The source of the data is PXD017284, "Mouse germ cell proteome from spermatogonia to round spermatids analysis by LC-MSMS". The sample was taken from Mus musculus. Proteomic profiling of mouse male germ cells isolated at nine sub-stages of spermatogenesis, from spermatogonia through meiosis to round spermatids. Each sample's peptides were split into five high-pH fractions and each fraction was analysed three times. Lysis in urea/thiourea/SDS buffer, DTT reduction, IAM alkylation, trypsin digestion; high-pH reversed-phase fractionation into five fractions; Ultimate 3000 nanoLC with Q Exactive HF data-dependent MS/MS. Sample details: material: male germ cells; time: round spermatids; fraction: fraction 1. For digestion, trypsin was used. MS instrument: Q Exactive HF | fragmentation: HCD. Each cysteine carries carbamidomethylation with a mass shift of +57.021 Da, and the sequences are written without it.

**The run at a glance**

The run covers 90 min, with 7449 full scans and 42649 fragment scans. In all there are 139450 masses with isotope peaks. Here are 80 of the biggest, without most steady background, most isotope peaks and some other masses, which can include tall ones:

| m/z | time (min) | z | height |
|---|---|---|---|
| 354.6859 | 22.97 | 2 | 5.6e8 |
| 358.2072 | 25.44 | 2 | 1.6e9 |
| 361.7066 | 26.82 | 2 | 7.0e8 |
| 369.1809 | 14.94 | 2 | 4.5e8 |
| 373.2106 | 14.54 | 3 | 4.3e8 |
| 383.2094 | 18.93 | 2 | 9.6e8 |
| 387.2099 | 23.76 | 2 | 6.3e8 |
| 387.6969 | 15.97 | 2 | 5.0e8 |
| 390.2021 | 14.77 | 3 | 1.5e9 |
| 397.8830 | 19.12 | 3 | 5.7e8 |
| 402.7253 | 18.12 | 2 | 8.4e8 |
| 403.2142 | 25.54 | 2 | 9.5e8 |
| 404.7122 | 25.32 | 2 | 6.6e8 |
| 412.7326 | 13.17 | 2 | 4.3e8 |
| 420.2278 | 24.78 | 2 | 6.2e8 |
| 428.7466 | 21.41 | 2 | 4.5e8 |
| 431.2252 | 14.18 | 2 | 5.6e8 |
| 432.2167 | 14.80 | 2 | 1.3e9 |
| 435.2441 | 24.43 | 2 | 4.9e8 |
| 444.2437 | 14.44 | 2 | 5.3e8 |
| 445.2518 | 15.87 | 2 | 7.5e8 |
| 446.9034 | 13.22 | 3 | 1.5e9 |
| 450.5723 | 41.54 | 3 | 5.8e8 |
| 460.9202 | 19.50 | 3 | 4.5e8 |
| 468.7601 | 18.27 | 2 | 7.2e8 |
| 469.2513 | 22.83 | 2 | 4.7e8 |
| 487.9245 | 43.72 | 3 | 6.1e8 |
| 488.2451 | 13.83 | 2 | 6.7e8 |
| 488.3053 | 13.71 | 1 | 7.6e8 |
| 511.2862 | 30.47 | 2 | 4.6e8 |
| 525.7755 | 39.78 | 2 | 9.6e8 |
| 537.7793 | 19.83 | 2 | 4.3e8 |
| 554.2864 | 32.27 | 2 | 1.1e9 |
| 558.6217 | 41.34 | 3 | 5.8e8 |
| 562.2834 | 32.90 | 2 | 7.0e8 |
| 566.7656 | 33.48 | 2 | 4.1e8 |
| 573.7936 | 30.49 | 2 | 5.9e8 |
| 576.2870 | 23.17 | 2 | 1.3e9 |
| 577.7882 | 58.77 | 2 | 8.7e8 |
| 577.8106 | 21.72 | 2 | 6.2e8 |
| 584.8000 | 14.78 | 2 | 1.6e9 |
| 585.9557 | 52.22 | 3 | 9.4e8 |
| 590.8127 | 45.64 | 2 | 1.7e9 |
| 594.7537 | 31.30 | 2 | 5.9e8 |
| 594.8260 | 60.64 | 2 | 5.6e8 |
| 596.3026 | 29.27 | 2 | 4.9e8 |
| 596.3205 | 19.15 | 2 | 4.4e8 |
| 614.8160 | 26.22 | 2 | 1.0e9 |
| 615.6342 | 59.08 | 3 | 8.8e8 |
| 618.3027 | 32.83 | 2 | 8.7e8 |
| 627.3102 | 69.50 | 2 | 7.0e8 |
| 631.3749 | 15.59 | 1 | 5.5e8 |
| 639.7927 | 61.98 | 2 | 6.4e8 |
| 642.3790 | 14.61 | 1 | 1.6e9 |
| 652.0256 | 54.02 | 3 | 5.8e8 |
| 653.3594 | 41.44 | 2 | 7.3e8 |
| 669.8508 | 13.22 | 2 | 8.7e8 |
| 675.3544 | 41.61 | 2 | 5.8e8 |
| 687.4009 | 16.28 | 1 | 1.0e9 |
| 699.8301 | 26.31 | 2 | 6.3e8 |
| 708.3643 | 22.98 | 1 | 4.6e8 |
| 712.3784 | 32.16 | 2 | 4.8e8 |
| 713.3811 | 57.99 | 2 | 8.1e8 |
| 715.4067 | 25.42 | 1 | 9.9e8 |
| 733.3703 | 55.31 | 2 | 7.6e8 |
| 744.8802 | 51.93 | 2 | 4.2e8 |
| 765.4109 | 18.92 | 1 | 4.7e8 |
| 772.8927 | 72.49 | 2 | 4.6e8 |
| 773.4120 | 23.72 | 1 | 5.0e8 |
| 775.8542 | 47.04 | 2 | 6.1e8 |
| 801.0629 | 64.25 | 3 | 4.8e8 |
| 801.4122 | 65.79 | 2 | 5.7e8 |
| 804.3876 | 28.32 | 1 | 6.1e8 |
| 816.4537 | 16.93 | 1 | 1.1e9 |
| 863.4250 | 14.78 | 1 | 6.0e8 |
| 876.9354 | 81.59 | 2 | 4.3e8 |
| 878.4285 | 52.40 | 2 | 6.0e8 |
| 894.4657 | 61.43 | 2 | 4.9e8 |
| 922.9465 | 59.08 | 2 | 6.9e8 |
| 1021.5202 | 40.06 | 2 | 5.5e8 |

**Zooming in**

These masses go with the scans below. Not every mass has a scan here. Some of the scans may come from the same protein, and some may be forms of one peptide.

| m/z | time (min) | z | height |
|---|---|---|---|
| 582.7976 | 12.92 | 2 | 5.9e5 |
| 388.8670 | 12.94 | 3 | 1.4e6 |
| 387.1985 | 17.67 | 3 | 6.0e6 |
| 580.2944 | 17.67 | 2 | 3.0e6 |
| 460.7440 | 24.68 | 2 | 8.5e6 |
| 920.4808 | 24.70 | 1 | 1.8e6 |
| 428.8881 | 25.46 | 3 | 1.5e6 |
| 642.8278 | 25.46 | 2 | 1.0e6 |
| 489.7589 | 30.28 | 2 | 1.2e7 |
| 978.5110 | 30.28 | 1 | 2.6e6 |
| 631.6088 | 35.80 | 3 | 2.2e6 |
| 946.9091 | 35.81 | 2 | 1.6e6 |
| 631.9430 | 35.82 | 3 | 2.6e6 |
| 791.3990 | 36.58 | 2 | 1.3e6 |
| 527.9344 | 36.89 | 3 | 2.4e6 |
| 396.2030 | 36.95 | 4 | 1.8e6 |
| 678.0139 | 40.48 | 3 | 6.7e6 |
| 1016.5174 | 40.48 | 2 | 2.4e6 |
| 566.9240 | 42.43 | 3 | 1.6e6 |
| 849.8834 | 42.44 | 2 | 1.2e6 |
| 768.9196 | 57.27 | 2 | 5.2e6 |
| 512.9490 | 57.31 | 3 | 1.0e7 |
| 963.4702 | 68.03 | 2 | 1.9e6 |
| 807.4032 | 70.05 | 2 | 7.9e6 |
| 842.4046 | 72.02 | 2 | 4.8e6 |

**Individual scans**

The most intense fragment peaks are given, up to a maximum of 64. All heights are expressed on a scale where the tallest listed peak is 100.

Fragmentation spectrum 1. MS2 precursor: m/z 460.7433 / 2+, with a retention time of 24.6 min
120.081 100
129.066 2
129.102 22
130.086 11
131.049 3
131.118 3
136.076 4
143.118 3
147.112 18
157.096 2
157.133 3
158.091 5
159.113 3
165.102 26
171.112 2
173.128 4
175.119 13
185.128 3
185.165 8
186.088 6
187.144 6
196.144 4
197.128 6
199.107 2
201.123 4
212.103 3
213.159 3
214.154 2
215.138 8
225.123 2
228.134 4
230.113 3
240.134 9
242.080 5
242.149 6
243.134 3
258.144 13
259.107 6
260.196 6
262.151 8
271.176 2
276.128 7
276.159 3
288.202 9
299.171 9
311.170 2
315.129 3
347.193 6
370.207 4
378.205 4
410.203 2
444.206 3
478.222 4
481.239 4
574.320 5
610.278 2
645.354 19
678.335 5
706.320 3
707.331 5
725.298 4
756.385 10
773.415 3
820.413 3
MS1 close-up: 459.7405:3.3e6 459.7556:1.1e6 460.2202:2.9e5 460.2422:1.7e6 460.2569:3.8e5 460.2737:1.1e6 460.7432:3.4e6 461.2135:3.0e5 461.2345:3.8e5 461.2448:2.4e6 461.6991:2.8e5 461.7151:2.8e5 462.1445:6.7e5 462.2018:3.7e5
Candidate: FQALNAEK
Confidence: secure
Alternatives: none close
Source protein: Serine/threonine-protein kinase ATR (Atr, Q9JKK8)
Fragment ions: 120.081 [immonium F], 129.102 [y1-H2O], 645.354 [y6], 147.112 [y1], 258.144 [y2-H2O], 130.086 [y1-NH3], 756.385 [y7-NH3], 299.171 [int ALN], 186.088 [int NA], 259.107 [b2-NH3], 347.193 [y3], 574.320 [y5], 158.091 [int NA-CO], 228.134 [int LN], 370.207 [int ALNA], 378.205 [y7-H2O++], 276.159 [y2], 773.415 [y7], 185.128 [int AL], 315.129 [int NAE], 157.133 [int AL-CO], 444.206 [y4-NH3]

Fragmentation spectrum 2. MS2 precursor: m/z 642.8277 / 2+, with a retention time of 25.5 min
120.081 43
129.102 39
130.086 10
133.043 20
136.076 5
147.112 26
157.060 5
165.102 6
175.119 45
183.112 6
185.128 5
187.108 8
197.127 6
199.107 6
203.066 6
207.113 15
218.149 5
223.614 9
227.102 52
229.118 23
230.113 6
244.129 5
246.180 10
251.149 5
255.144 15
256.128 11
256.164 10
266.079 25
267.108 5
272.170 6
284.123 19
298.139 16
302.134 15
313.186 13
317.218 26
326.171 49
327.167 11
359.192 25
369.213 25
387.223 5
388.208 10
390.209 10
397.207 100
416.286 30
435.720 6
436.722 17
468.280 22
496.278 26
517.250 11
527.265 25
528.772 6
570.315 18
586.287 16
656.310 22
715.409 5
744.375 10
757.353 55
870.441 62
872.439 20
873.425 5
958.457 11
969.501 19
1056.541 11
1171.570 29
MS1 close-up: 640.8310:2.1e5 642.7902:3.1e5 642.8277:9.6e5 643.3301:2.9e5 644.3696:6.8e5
Candidate: IN(+0.98)SVLTEHTNR
Confidence: secure
Alternatives: none close
Source protein: Serine/threonine-protein kinase ATR (Atr, Q9JKK8)
Fragment ions: 397.207 [b4-H2O], 870.441 [y7], 757.353 [y6], 175.119 [y1], 1171.570 [y10], 527.265 [y4], 229.118 [b2], 656.310 [y5], 969.501 [y8], 284.123 [int N(+0.98)SV-H2O], 298.139 [b3-H2O], 586.287 [y10++], 302.134 [int N(+0.98)SV], 1056.541 [y9], 390.209 [y3], 528.772 [y9++], 435.720 [y7++]

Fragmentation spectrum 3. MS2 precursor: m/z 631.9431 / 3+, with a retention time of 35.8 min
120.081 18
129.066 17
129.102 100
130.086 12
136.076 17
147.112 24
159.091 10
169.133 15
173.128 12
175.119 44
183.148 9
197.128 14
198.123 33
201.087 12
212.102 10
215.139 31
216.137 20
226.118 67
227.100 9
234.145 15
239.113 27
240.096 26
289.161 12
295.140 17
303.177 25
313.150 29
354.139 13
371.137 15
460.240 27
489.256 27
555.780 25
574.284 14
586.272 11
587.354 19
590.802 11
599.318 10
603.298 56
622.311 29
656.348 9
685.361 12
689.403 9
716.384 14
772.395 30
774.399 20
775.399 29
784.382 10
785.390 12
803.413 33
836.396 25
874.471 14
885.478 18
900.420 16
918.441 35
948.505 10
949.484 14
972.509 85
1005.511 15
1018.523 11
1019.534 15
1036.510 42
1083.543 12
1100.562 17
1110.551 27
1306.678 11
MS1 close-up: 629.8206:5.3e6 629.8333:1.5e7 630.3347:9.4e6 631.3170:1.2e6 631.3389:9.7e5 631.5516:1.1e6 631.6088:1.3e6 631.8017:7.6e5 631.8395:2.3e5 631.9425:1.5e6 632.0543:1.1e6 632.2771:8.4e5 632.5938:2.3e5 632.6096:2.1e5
Candidate: KSPGDSCNEDSLNWGAR via the M+1 peak
Confidence: secure
Alternatives: none close
Source protein: Serine/threonine-protein kinase ATR (Atr, Q9JKK8)
Fragment ions: 603.298 [y5], 175.119 [y1], 918.441 [y8], 803.413 [y7], 198.123 [b2-H2O], 489.256 [y4], 303.177 [y3], 216.137 [b2], 716.384 [y6], 586.272 [y5-NH3], 159.091 [immonium W]

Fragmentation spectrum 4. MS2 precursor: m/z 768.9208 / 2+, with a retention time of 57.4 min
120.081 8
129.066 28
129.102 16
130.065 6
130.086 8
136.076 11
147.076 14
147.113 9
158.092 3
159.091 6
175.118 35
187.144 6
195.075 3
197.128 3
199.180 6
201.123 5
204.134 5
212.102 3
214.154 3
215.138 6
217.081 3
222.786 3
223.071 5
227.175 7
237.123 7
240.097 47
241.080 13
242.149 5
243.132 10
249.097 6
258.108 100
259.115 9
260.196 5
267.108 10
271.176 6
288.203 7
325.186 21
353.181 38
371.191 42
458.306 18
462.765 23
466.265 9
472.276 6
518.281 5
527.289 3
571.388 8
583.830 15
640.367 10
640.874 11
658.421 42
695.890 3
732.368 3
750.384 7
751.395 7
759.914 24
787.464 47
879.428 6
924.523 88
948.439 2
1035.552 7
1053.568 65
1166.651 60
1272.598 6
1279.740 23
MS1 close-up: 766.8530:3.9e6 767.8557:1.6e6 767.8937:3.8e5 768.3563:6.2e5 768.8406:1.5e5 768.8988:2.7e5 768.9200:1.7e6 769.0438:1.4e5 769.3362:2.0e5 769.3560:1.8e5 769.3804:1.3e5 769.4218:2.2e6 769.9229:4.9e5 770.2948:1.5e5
Candidate: EQILEHESIGLLR
Confidence: secure
Alternatives: none close
Source protein: Serine/threonine-protein kinase ATR (Atr, Q9JKK8)
Fragment ions: 258.108 [b2], 924.523 [y8], 1053.568 [y9], 1166.651 [y10], 240.097 [b2-H2O], 787.464 [y7], 658.421 [y6], 371.191 [b3], 353.181 [b3-H2O], 175.118 [y1], 759.914 [precursor-H2O++], 1279.740 [y11], 462.765 [y8++], 458.306 [y4], 583.830 [y10++], 241.080 [b2-NH3], 640.874 [y11++ isotope], 640.367 [y11++], 267.108 [int EH], 243.132 [int LE], 466.265 [b4-H2O], 571.388 [y5], 288.203 [y2], 227.175 [int IL], 1035.552 [y9-H2O], 750.384 [b6], 271.176 [y2-NH3], 199.180 [int IL-CO], 879.428 [b7], 215.138 [int LE-CO], 249.097 [int EH-H2O], 518.281 [y9-H2O++], 242.149 [int QI], 201.123 [int SI], 732.368 [b6-H2O], 527.289 [y9++], 214.154 [int QI-CO], 158.092 [y1-NH3], 695.890 [y12-NH3++], 217.081 [int ES], 948.439 [b8-H2O]

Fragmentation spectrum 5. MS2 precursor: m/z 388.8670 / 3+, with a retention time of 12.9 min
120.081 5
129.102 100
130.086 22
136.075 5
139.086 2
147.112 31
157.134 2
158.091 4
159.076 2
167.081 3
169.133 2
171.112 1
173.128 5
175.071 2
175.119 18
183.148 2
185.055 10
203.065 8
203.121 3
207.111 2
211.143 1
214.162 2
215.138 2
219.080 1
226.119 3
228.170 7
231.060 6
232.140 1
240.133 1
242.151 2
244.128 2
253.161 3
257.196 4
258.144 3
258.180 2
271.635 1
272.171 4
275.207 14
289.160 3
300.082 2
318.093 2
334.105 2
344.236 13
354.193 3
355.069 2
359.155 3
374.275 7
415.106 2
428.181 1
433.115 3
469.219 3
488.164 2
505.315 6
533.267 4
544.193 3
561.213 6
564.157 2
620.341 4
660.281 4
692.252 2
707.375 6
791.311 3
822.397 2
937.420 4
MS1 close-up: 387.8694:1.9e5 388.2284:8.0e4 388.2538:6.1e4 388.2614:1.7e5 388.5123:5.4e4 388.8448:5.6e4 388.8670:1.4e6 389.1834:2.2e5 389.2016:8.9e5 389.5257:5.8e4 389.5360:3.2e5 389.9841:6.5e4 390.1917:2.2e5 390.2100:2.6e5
Candidate: VKDDSDMVKK
Confidence: secure
Alternatives: none close
Source protein: Serine/threonine-protein kinase ATR (Atr, Q9JKK8)
Fragment ions: 129.102 [y1-H2O], 147.112 [y1], 130.086 [y1-NH3], 275.207 [y2], 228.170 [b2], 374.275 [y3], 505.315 [y4], 707.375 [y6], 937.420 [y8], 533.267 [y9++], 257.196 [y2-H2O], 660.281 [b6], 620.341 [y5], 354.193 [y6++], 469.219 [y8++], 359.155 [int KDD], 253.161 [y4++], 822.397 [y7], 318.093 [int DDS], 334.105 [int SDM], 258.180 [y2-NH3], 300.082 [int DDS-H2O], 211.143 [b2-NH3]

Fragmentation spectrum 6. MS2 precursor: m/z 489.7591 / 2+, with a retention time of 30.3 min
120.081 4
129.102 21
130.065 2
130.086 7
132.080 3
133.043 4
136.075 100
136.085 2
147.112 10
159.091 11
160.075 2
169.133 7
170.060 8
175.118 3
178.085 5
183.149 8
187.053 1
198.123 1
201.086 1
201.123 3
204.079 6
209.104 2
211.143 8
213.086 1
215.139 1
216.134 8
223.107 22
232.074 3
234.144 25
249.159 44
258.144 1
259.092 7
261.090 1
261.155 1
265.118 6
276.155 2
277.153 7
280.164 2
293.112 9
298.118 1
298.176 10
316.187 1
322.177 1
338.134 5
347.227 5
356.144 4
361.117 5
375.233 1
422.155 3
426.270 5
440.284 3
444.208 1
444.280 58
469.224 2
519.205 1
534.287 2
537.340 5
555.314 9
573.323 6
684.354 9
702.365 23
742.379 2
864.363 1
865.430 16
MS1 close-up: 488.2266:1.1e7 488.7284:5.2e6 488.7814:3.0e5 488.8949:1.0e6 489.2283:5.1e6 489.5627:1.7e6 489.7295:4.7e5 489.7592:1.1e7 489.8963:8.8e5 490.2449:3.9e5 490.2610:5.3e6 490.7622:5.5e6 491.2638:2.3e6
Candidate: LYEEPLSK
Confidence: secure
Alternatives: none close
Source protein: Serine/threonine-protein kinase ATR (Atr, Q9JKK8)
Fragment ions: 136.075 [immonium Y], 444.280 [y4], 249.159 [a2], 234.144 [y2], 702.365 [y6], 129.102 [y1-H2O], 865.430 [y7], 298.176 [int PLS], 147.112 [y1], 684.354 [y6-H2O], 555.314 [y5-H2O], 293.112 [int YE], 183.149 [int PL-CO], 211.143 [int PL], 216.134 [y2-H2O], 277.153 [b2], 130.086 [y1-NH3], 259.092 [int EE], 573.323 [y5], 265.118 [int YE-CO], 338.134 [int EEP-H2O], 426.270 [y4-H2O], 347.227 [y3], 356.144 [int EEP], 201.123 [int LS], 422.155 [int YEE], 280.164 [int PLS-H2O], 469.224 [int EEPL], 519.205 [int YEEP]

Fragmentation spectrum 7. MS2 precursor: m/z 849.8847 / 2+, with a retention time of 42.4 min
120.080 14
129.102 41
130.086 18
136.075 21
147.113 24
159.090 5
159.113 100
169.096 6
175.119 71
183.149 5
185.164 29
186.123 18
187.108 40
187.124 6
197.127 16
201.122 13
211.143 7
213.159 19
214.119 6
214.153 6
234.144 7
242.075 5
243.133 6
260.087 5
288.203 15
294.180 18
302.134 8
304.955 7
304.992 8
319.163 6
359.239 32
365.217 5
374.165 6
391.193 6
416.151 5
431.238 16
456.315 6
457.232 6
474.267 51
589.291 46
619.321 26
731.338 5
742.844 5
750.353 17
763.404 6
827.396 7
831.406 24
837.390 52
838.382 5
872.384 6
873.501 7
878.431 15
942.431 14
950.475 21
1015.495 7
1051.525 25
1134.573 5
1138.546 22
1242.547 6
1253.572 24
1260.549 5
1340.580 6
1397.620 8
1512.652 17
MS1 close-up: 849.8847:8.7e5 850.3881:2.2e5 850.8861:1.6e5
Candidate: SVDGSN(+0.98)STLSMSTHFK
Confidence: secure
Alternatives: none close
Source protein: Serine/threonine-protein kinase ATR (Atr, Q9JKK8)
Fragment ions: 159.113 [a2], 837.390 [y7], 129.102 [y1-H2O], 187.108 [b2], 619.321 [y5], 1051.525 [y9], 147.113 [y1], 1253.572 [y11], 1138.546 [y10], 950.475 [y8], 294.180 [y2], 130.086 [y1-NH3], 1512.652 [y14], 750.353 [y6], 431.238 [y3], 120.080 [immonium F], 201.122 [int LS], 1397.620 [y13], 302.134 [b3], 169.096 [b2-H2O], 242.075 [int DGS-H2O], 260.087 [int DGS]

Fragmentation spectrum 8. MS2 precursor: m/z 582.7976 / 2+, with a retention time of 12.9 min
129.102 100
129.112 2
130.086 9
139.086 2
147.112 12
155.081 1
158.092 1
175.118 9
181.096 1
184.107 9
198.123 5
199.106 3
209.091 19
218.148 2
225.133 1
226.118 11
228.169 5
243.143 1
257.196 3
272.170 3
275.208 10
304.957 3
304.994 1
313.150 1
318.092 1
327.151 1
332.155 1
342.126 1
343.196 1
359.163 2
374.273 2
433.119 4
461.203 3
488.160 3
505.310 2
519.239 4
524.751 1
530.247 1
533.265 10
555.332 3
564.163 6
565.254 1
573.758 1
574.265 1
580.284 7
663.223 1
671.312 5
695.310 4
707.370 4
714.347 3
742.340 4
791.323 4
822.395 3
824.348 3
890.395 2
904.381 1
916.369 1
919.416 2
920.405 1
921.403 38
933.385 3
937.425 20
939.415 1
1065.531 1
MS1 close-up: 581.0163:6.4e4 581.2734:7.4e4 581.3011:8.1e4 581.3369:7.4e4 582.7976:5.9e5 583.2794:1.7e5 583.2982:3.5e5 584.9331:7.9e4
The same neutral mass as scan 5, in a different charge state and at about the same time. Shared peaks include that scan's y1, y2, y3, y4, y6, y7, y8 and y9++.
Candidate: VKDDSDMVKK
Confidence: secure
Alternatives: none close
Source protein: Serine/threonine-protein kinase ATR (Atr, Q9JKK8)
Fragment ions: 129.102 [y1-H2O], 937.425 [y8], 147.112 [y1], 533.265 [y9++], 275.208 [y2], 130.086 [y1-NH3], 228.169 [b2], 707.370 [y6], 791.323 [b7], 433.119 [int DDSD], 822.395 [y7], 257.196 [y2-H2O], 505.310 [y4], 919.416 [y8-H2O], 374.273 [y3], 890.395 [b8], 920.405 [y8-NH3], 524.751 [y9-NH3++], 1065.531 [y9], 343.196 [b3], 318.092 [int DDS]

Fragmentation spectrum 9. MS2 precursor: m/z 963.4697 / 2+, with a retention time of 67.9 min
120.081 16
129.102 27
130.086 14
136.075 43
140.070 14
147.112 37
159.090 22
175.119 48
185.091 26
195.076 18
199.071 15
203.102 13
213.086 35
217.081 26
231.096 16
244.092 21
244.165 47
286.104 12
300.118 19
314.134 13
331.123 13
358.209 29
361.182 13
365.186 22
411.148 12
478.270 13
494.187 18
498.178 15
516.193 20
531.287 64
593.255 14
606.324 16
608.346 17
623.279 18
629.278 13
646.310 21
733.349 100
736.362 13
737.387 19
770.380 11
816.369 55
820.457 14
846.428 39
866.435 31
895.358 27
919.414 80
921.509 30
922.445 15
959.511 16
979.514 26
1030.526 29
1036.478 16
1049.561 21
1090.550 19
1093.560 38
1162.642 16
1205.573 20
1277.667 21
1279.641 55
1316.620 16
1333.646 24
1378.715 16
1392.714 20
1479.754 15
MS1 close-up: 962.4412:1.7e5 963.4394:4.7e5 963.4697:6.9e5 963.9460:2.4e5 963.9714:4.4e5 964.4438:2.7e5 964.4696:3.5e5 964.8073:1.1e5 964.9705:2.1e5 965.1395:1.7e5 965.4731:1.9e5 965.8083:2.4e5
Candidate: ETSETTDLQTTLQLSMK
Confidence: secure
Alternatives: none close
Source protein: Serine/threonine-protein kinase ATR (Atr, Q9JKK8)
Fragment ions: 147.112 [y1], 213.086 [b2-H2O], 921.509 [y8], 129.102 [y1-H2O], 365.186 [y3], 1049.561 [y9], 1277.667 [y11], 300.118 [b3-H2O], 1162.642 [y10], 1378.715 [y12], 606.324 [y5], 231.096 [b2], 1479.754 [y13], 820.457 [y7], 130.086 [y1-NH3], 203.102 [a2], 478.270 [y4]

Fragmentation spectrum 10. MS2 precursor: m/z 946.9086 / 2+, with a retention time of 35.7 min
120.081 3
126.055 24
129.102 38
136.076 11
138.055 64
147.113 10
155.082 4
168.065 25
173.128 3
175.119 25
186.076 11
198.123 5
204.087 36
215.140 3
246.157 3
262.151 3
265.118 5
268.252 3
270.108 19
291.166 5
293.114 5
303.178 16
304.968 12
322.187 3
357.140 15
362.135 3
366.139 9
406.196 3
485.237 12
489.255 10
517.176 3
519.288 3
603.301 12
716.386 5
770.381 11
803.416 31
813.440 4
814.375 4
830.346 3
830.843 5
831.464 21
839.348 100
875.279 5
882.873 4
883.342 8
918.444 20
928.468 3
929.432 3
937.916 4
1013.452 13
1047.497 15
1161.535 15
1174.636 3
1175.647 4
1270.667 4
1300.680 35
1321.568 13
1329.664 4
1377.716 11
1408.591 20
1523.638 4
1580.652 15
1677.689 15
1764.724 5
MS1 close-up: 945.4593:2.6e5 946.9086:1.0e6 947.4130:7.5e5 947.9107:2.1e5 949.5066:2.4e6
Candidate: KSPGDSCNEDSLNWGAR
Confidence: secure
Alternatives: none close
Source protein: Serine/threonine-protein kinase ATR (Atr, Q9JKK8)
Fragment ions: 839.348 [y15++], 803.416 [y7], 175.119 [y1], 1408.591 [y12], 918.444 [y8], 270.108 [int PGD], 303.178 [y3], 357.140 [int SPGD], 1677.689 [y15], 1580.652 [y14], 1161.535 [y10], 1047.497 [y9], 1321.568 [y11], 603.301 [y5], 485.237 [b5], 489.255 [y4], 830.843 [y15-NH3++], 1764.724 [y16], 198.123 [b2-H2O], 716.386 [y6], 1523.638 [y13], 882.873 [y16++], 155.082 [int PG], 937.916 [precursor-H2O++], 517.176 [int PGDSC], 830.346 [y15-H2O++], 246.157 [y2]

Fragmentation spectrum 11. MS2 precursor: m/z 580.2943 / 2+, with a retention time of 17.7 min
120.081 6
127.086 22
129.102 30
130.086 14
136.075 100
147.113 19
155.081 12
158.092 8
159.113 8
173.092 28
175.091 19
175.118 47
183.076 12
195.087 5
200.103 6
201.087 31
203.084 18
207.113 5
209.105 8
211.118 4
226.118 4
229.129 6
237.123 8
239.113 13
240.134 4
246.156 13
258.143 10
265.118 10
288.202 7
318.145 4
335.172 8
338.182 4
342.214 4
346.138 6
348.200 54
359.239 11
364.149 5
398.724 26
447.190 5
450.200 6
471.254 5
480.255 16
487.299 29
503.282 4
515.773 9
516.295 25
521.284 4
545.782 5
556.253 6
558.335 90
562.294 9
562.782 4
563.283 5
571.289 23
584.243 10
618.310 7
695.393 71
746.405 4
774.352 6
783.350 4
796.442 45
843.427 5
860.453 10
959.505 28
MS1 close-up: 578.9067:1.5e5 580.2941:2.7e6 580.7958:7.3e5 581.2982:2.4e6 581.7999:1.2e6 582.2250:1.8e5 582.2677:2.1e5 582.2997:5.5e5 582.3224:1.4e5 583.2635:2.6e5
Candidate: EAYTHAQIAR
Confidence: secure
Alternatives: none close
Source protein: Serine/threonine-protein kinase ATR (Atr, Q9JKK8)
Fragment ions: 136.075 [immonium Y], 558.335 [y5], 695.393 [y6], 348.200 [y6++], 175.118 [y1], 796.442 [y7], 201.087 [b2], 487.299 [y4], 959.505 [y8], 173.092 [a2], 398.724 [y7++], 571.289 [precursor-H2O++], 480.255 [y8++], 239.113 [int TH], 246.156 [y2], 183.076 [b2-H2O], 359.239 [y3], 584.243 [b5-H2O], 265.118 [int YT], 515.773 [y9++], 158.092 [y1-NH3], 237.123 [int YT-CO], 209.105 [int HA], 346.138 [b3-H2O], 200.103 [int AQ], 229.129 [y2-NH3], 471.254 [y8-H2O++], 447.190 [b4-H2O], 364.149 [b3], 342.214 [y3-NH3], 211.118 [int TH-CO]

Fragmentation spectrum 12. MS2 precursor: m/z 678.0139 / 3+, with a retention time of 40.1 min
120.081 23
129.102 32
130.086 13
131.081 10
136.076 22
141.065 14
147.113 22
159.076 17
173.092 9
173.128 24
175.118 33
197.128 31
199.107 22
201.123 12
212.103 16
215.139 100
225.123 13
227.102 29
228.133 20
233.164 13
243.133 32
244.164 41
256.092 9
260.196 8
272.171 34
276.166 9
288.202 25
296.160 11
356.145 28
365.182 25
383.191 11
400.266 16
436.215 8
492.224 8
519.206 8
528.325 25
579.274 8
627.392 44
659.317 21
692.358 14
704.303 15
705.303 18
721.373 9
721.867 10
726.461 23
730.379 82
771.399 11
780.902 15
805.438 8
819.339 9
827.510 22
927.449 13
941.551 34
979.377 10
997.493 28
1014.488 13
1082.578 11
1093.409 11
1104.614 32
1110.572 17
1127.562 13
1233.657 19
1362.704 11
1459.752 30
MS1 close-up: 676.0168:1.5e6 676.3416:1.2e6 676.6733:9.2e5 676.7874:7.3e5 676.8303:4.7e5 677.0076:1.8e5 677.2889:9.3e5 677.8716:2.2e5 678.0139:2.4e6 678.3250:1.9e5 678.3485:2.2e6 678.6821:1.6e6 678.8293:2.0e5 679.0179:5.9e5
Candidate: ELASATPEEYNTVVQKPR
Confidence: secure
Alternatives: none close
Source protein: a variant or close relative of Serine/threonine-protein kinase ATR (Atr, Q9JKK8)
Fragment ions: 215.139 [a2], 730.379 [y12++], 627.392 [y5], 941.551 [y8], 272.171 [y2], 175.118 [y1], 243.133 [b2], 1104.614 [y9], 1459.752 [y12], 227.102 [int PE], 356.145 [int PEE], 528.325 [y4], 173.128 [int TV-CO], 726.461 [y6], 827.510 [y7], 136.076 [immonium Y], 199.107 [int TP], 228.133 [int VQ], 1233.657 [y10], 159.076 [int AS], 400.266 [y3], 780.902 [y13++], 141.065 [int AS-H2O], 225.123 [b2-H2O], 201.123 [int TV], 296.160 [b3-H2O], 1362.704 [y11], 383.191 [b4-H2O], 131.081 [int AS-CO], 721.867 [y12-NH3++], 173.092 [int AT], 721.373 [y12-H2O++], 519.206 [int PEEY]

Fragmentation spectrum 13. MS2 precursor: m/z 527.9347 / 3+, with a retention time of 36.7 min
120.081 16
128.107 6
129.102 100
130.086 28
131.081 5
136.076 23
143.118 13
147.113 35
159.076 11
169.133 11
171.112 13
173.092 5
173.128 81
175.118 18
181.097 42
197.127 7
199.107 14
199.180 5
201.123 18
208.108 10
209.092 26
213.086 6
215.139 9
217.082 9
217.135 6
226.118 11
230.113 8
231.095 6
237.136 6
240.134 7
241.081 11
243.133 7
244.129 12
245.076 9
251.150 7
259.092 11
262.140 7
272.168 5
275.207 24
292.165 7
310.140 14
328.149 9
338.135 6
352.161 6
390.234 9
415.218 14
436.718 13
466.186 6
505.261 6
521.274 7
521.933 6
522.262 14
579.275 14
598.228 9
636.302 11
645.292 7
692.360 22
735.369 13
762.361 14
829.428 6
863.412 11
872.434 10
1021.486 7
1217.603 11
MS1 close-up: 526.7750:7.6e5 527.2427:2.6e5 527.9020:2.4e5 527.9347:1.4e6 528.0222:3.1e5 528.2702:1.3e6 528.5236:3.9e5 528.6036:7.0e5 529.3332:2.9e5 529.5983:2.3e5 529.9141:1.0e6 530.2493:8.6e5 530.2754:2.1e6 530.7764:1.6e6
Candidate: QPEEIIHVDMDKK
Confidence: secure
Alternatives: none close
Source protein: Serine/threonine-protein kinase ATR (Atr, Q9JKK8)
Fragment ions: 129.102 [y1-H2O], 147.113 [y1], 130.086 [y1-NH3], 209.092 [b2-NH3], 275.207 [y2], 692.360 [b6-H2O], 522.262 [precursor-NH3+++], 310.140 [y5-NH3++], 579.275 [b5-H2O], 735.369 [y6], 436.718 [y7++], 636.302 [y5], 226.118 [b2], 872.434 [y7], 208.108 [b2-H2O], 390.234 [y3], 645.292 [b11-H2O++], 521.274 [y4], 352.161 [int HVD], 521.933 [precursor-H2O+++], 338.135 [b3-NH3]
Likely interfering peptide: SLTGIEYKPVSATGAEDKDK/4 at m/z 528.02, with 201.123 [b2], 262.140 [y2], 505.261 [y4], 762.361 [y7], 863.412 [y8], 1217.603 [y12]

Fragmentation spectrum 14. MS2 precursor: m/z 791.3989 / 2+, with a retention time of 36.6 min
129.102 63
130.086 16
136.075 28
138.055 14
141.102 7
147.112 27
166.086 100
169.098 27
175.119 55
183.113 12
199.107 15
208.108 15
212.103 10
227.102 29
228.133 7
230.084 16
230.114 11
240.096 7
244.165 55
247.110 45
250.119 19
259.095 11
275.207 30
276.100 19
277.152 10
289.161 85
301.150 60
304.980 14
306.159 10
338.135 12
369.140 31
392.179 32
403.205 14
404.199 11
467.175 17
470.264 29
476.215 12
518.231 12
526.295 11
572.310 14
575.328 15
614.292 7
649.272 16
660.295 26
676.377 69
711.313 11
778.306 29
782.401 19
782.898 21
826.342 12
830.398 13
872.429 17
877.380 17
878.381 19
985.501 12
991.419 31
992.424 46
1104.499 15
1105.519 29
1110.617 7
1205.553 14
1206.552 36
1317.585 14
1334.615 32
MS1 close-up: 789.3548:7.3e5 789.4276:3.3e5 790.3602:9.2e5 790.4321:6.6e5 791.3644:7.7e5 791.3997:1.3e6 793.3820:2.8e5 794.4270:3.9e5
Same neutral mass as scan 13, at another charge and at about the same time. Shared peaks include that scan's y1, y2 and y7.
Candidate: QPEEIIHVDMDKK
Confidence: probable
Alternatives: none close
Source protein: Serine/threonine-protein kinase ATR (Atr, Q9JKK8)
Fragment ions: 129.102 [y1-H2O], 275.207 [y2], 147.112 [y1], 782.898 [precursor-NH3++], 782.401 [precursor-H2O++], 467.175 [b4-NH3], 872.429 [y7], 130.086 [y1-NH3], 208.108 [b2-H2O], 830.398 [b7-NH3], 985.501 [y8], 338.135 [b3-NH3]

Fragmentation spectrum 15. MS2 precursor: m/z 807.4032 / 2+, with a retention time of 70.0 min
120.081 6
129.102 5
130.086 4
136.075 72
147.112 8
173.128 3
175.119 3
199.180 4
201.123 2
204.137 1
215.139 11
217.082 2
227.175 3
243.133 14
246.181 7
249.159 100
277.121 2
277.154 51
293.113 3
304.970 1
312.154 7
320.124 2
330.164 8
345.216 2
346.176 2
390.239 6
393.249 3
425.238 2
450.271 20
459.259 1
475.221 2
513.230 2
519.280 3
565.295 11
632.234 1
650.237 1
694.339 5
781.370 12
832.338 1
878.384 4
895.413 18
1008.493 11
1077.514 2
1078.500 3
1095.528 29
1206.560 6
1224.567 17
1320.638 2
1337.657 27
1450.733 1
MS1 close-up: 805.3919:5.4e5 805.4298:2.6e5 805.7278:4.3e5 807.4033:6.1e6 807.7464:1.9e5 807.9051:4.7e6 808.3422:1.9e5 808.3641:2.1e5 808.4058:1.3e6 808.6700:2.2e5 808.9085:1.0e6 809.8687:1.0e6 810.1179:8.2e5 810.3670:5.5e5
Candidate: YILESLNSEDGFVK
Confidence: secure
Alternatives: none close
Source protein: Serine/threonine-protein kinase ATR (Atr, Q9JKK8)
Fragment ions: 249.159 [a2], 136.075 [immonium Y], 277.154 [b2], 1095.528 [y10], 1337.657 [y12], 450.271 [y4], 895.413 [y8], 1224.567 [y11], 243.133 [int LE], 781.370 [y7], 215.139 [int LE-CO], 565.295 [y5], 1008.493 [y9], 330.164 [int LES], 147.112 [y1], 312.154 [int LES-H2O], 246.181 [y2], 390.239 [b3], 1206.560 [y11-H2O], 120.081 [immonium F], 694.339 [y6], 129.102 [y1-H2O], 878.384 [y8-NH3], 199.180 [int IL-CO], 130.086 [y1-NH3], 393.249 [y3], 173.128 [int SL-CO], 1078.500 [y10-NH3], 519.280 [b4], 227.175 [int IL], 1320.638 [y12-NH3], 1077.514 [y10-H2O], 201.123 [int SL], 217.082 [int ES], 320.124 [int DGF], 1450.733 [y13]

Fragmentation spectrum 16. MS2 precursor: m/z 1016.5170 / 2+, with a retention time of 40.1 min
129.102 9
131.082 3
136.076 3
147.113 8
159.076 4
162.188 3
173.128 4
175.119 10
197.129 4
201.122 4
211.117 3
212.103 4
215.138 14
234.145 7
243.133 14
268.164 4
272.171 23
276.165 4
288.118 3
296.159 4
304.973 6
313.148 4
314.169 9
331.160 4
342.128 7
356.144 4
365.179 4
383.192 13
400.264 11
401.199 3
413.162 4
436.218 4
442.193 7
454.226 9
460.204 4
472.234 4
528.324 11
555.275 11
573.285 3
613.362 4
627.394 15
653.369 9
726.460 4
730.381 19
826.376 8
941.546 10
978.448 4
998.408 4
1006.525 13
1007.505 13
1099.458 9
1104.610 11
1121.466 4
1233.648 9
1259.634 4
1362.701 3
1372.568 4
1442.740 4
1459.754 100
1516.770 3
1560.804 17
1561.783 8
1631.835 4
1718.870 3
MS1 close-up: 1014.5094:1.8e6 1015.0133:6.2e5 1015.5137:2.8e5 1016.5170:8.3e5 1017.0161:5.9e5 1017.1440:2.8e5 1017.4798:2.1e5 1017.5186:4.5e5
Same neutral mass as scan 12, in a different charge state and at about the same time. The peaks in common include scan 12's y5, y6, y8, y9, y10, y11, y12 and y12++.
Candidate: ELASATPEEYNTVVQKPR
Confidence: secure
Alternatives: none close
Source protein: a variant or close relative of Serine/threonine-protein kinase ATR (Atr, Q9JKK8)
Fragment ions: 1459.754 [y12], 272.171 [y2], 730.381 [y12++], 1560.804 [y13], 627.394 [y5], 215.138 [a2], 243.133 [b2], 1007.505 [precursor-H2O++], 383.192 [b4-H2O], 1104.610 [y9], 528.324 [y4], 555.275 [b6-H2O], 400.264 [y3], 941.546 [y8], 175.119 [y1], 1233.648 [y10], 314.169 [b3], 454.226 [b5-H2O], 173.128 [int TV-CO], 356.144 [int PEE], 201.122 [int TV], 1631.835 [y14], 726.460 [y6], 296.159 [b3-H2O], 159.076 [int AS], 472.234 [b5], 331.160 [int ASAT], 1442.740 [y12-NH3], 136.076 [immonium Y], 401.199 [b4], 573.285 [b6], 131.082 [int AS-CO], 1362.701 [y11], 1718.870 [y15]

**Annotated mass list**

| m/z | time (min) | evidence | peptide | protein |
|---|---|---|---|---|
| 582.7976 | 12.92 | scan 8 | VKDDSDMVKK | Atr |
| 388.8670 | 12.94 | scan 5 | VKDDSDMVKK | Atr |
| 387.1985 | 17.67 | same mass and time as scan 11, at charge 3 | EAYTHAQIAR | Atr |
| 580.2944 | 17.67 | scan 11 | EAYTHAQIAR | Atr |
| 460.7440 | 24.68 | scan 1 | FQALNAEK | Atr |
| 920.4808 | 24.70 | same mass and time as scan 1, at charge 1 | FQALNAEK | Atr |
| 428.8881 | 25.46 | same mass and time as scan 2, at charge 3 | IN(+0.98)SVLTEHTNR | Atr |
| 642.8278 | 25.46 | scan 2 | IN(+0.98)SVLTEHTNR | Atr |
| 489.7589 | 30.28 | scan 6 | LYEEPLSK | Atr |
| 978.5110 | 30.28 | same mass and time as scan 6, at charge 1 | LYEEPLSK | Atr |
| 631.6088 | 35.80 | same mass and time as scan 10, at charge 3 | KSPGDSCNEDSLNWGAR | Atr |
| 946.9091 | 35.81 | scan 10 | KSPGDSCNEDSLNWGAR | Atr |
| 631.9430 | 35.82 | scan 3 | KSPGDSCNEDSLNWGAR via the M+1 peak | Atr |
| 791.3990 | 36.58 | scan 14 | QPEEIIHVDMDKK | Atr |
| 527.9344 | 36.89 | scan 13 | QPEEIIHVDMDKK | Atr |
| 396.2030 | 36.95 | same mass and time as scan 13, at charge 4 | QPEEIIHVDMDKK | Atr |
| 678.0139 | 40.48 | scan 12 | ELASATPEEYNTVVQKPR | a variant or close relative of Atr |
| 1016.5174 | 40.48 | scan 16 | ELASATPEEYNTVVQKPR | a variant or close relative of Atr |
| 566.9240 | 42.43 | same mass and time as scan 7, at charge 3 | SVDGSN(+0.98)STLSMSTHFK | Atr |
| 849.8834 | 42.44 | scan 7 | SVDGSN(+0.98)STLSMSTHFK | Atr |
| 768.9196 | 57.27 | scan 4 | EQILEHESIGLLR | Atr |
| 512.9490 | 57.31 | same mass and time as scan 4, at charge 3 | EQILEHESIGLLR | Atr |
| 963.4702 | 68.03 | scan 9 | ETSETTDLQTTLQLSMK | Atr |
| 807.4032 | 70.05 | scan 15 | YILESLNSEDGFVK | Atr |
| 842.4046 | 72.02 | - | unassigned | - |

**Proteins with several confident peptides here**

- Scans 1, 2, 3, 4, 5, 6, 7, 8, 9, 10, 11, 12, 13, 14, 15 and 16: 12 peptides of Serine/threonine-protein kinase ATR (Atr, Q9JKK8) or of its close relatives.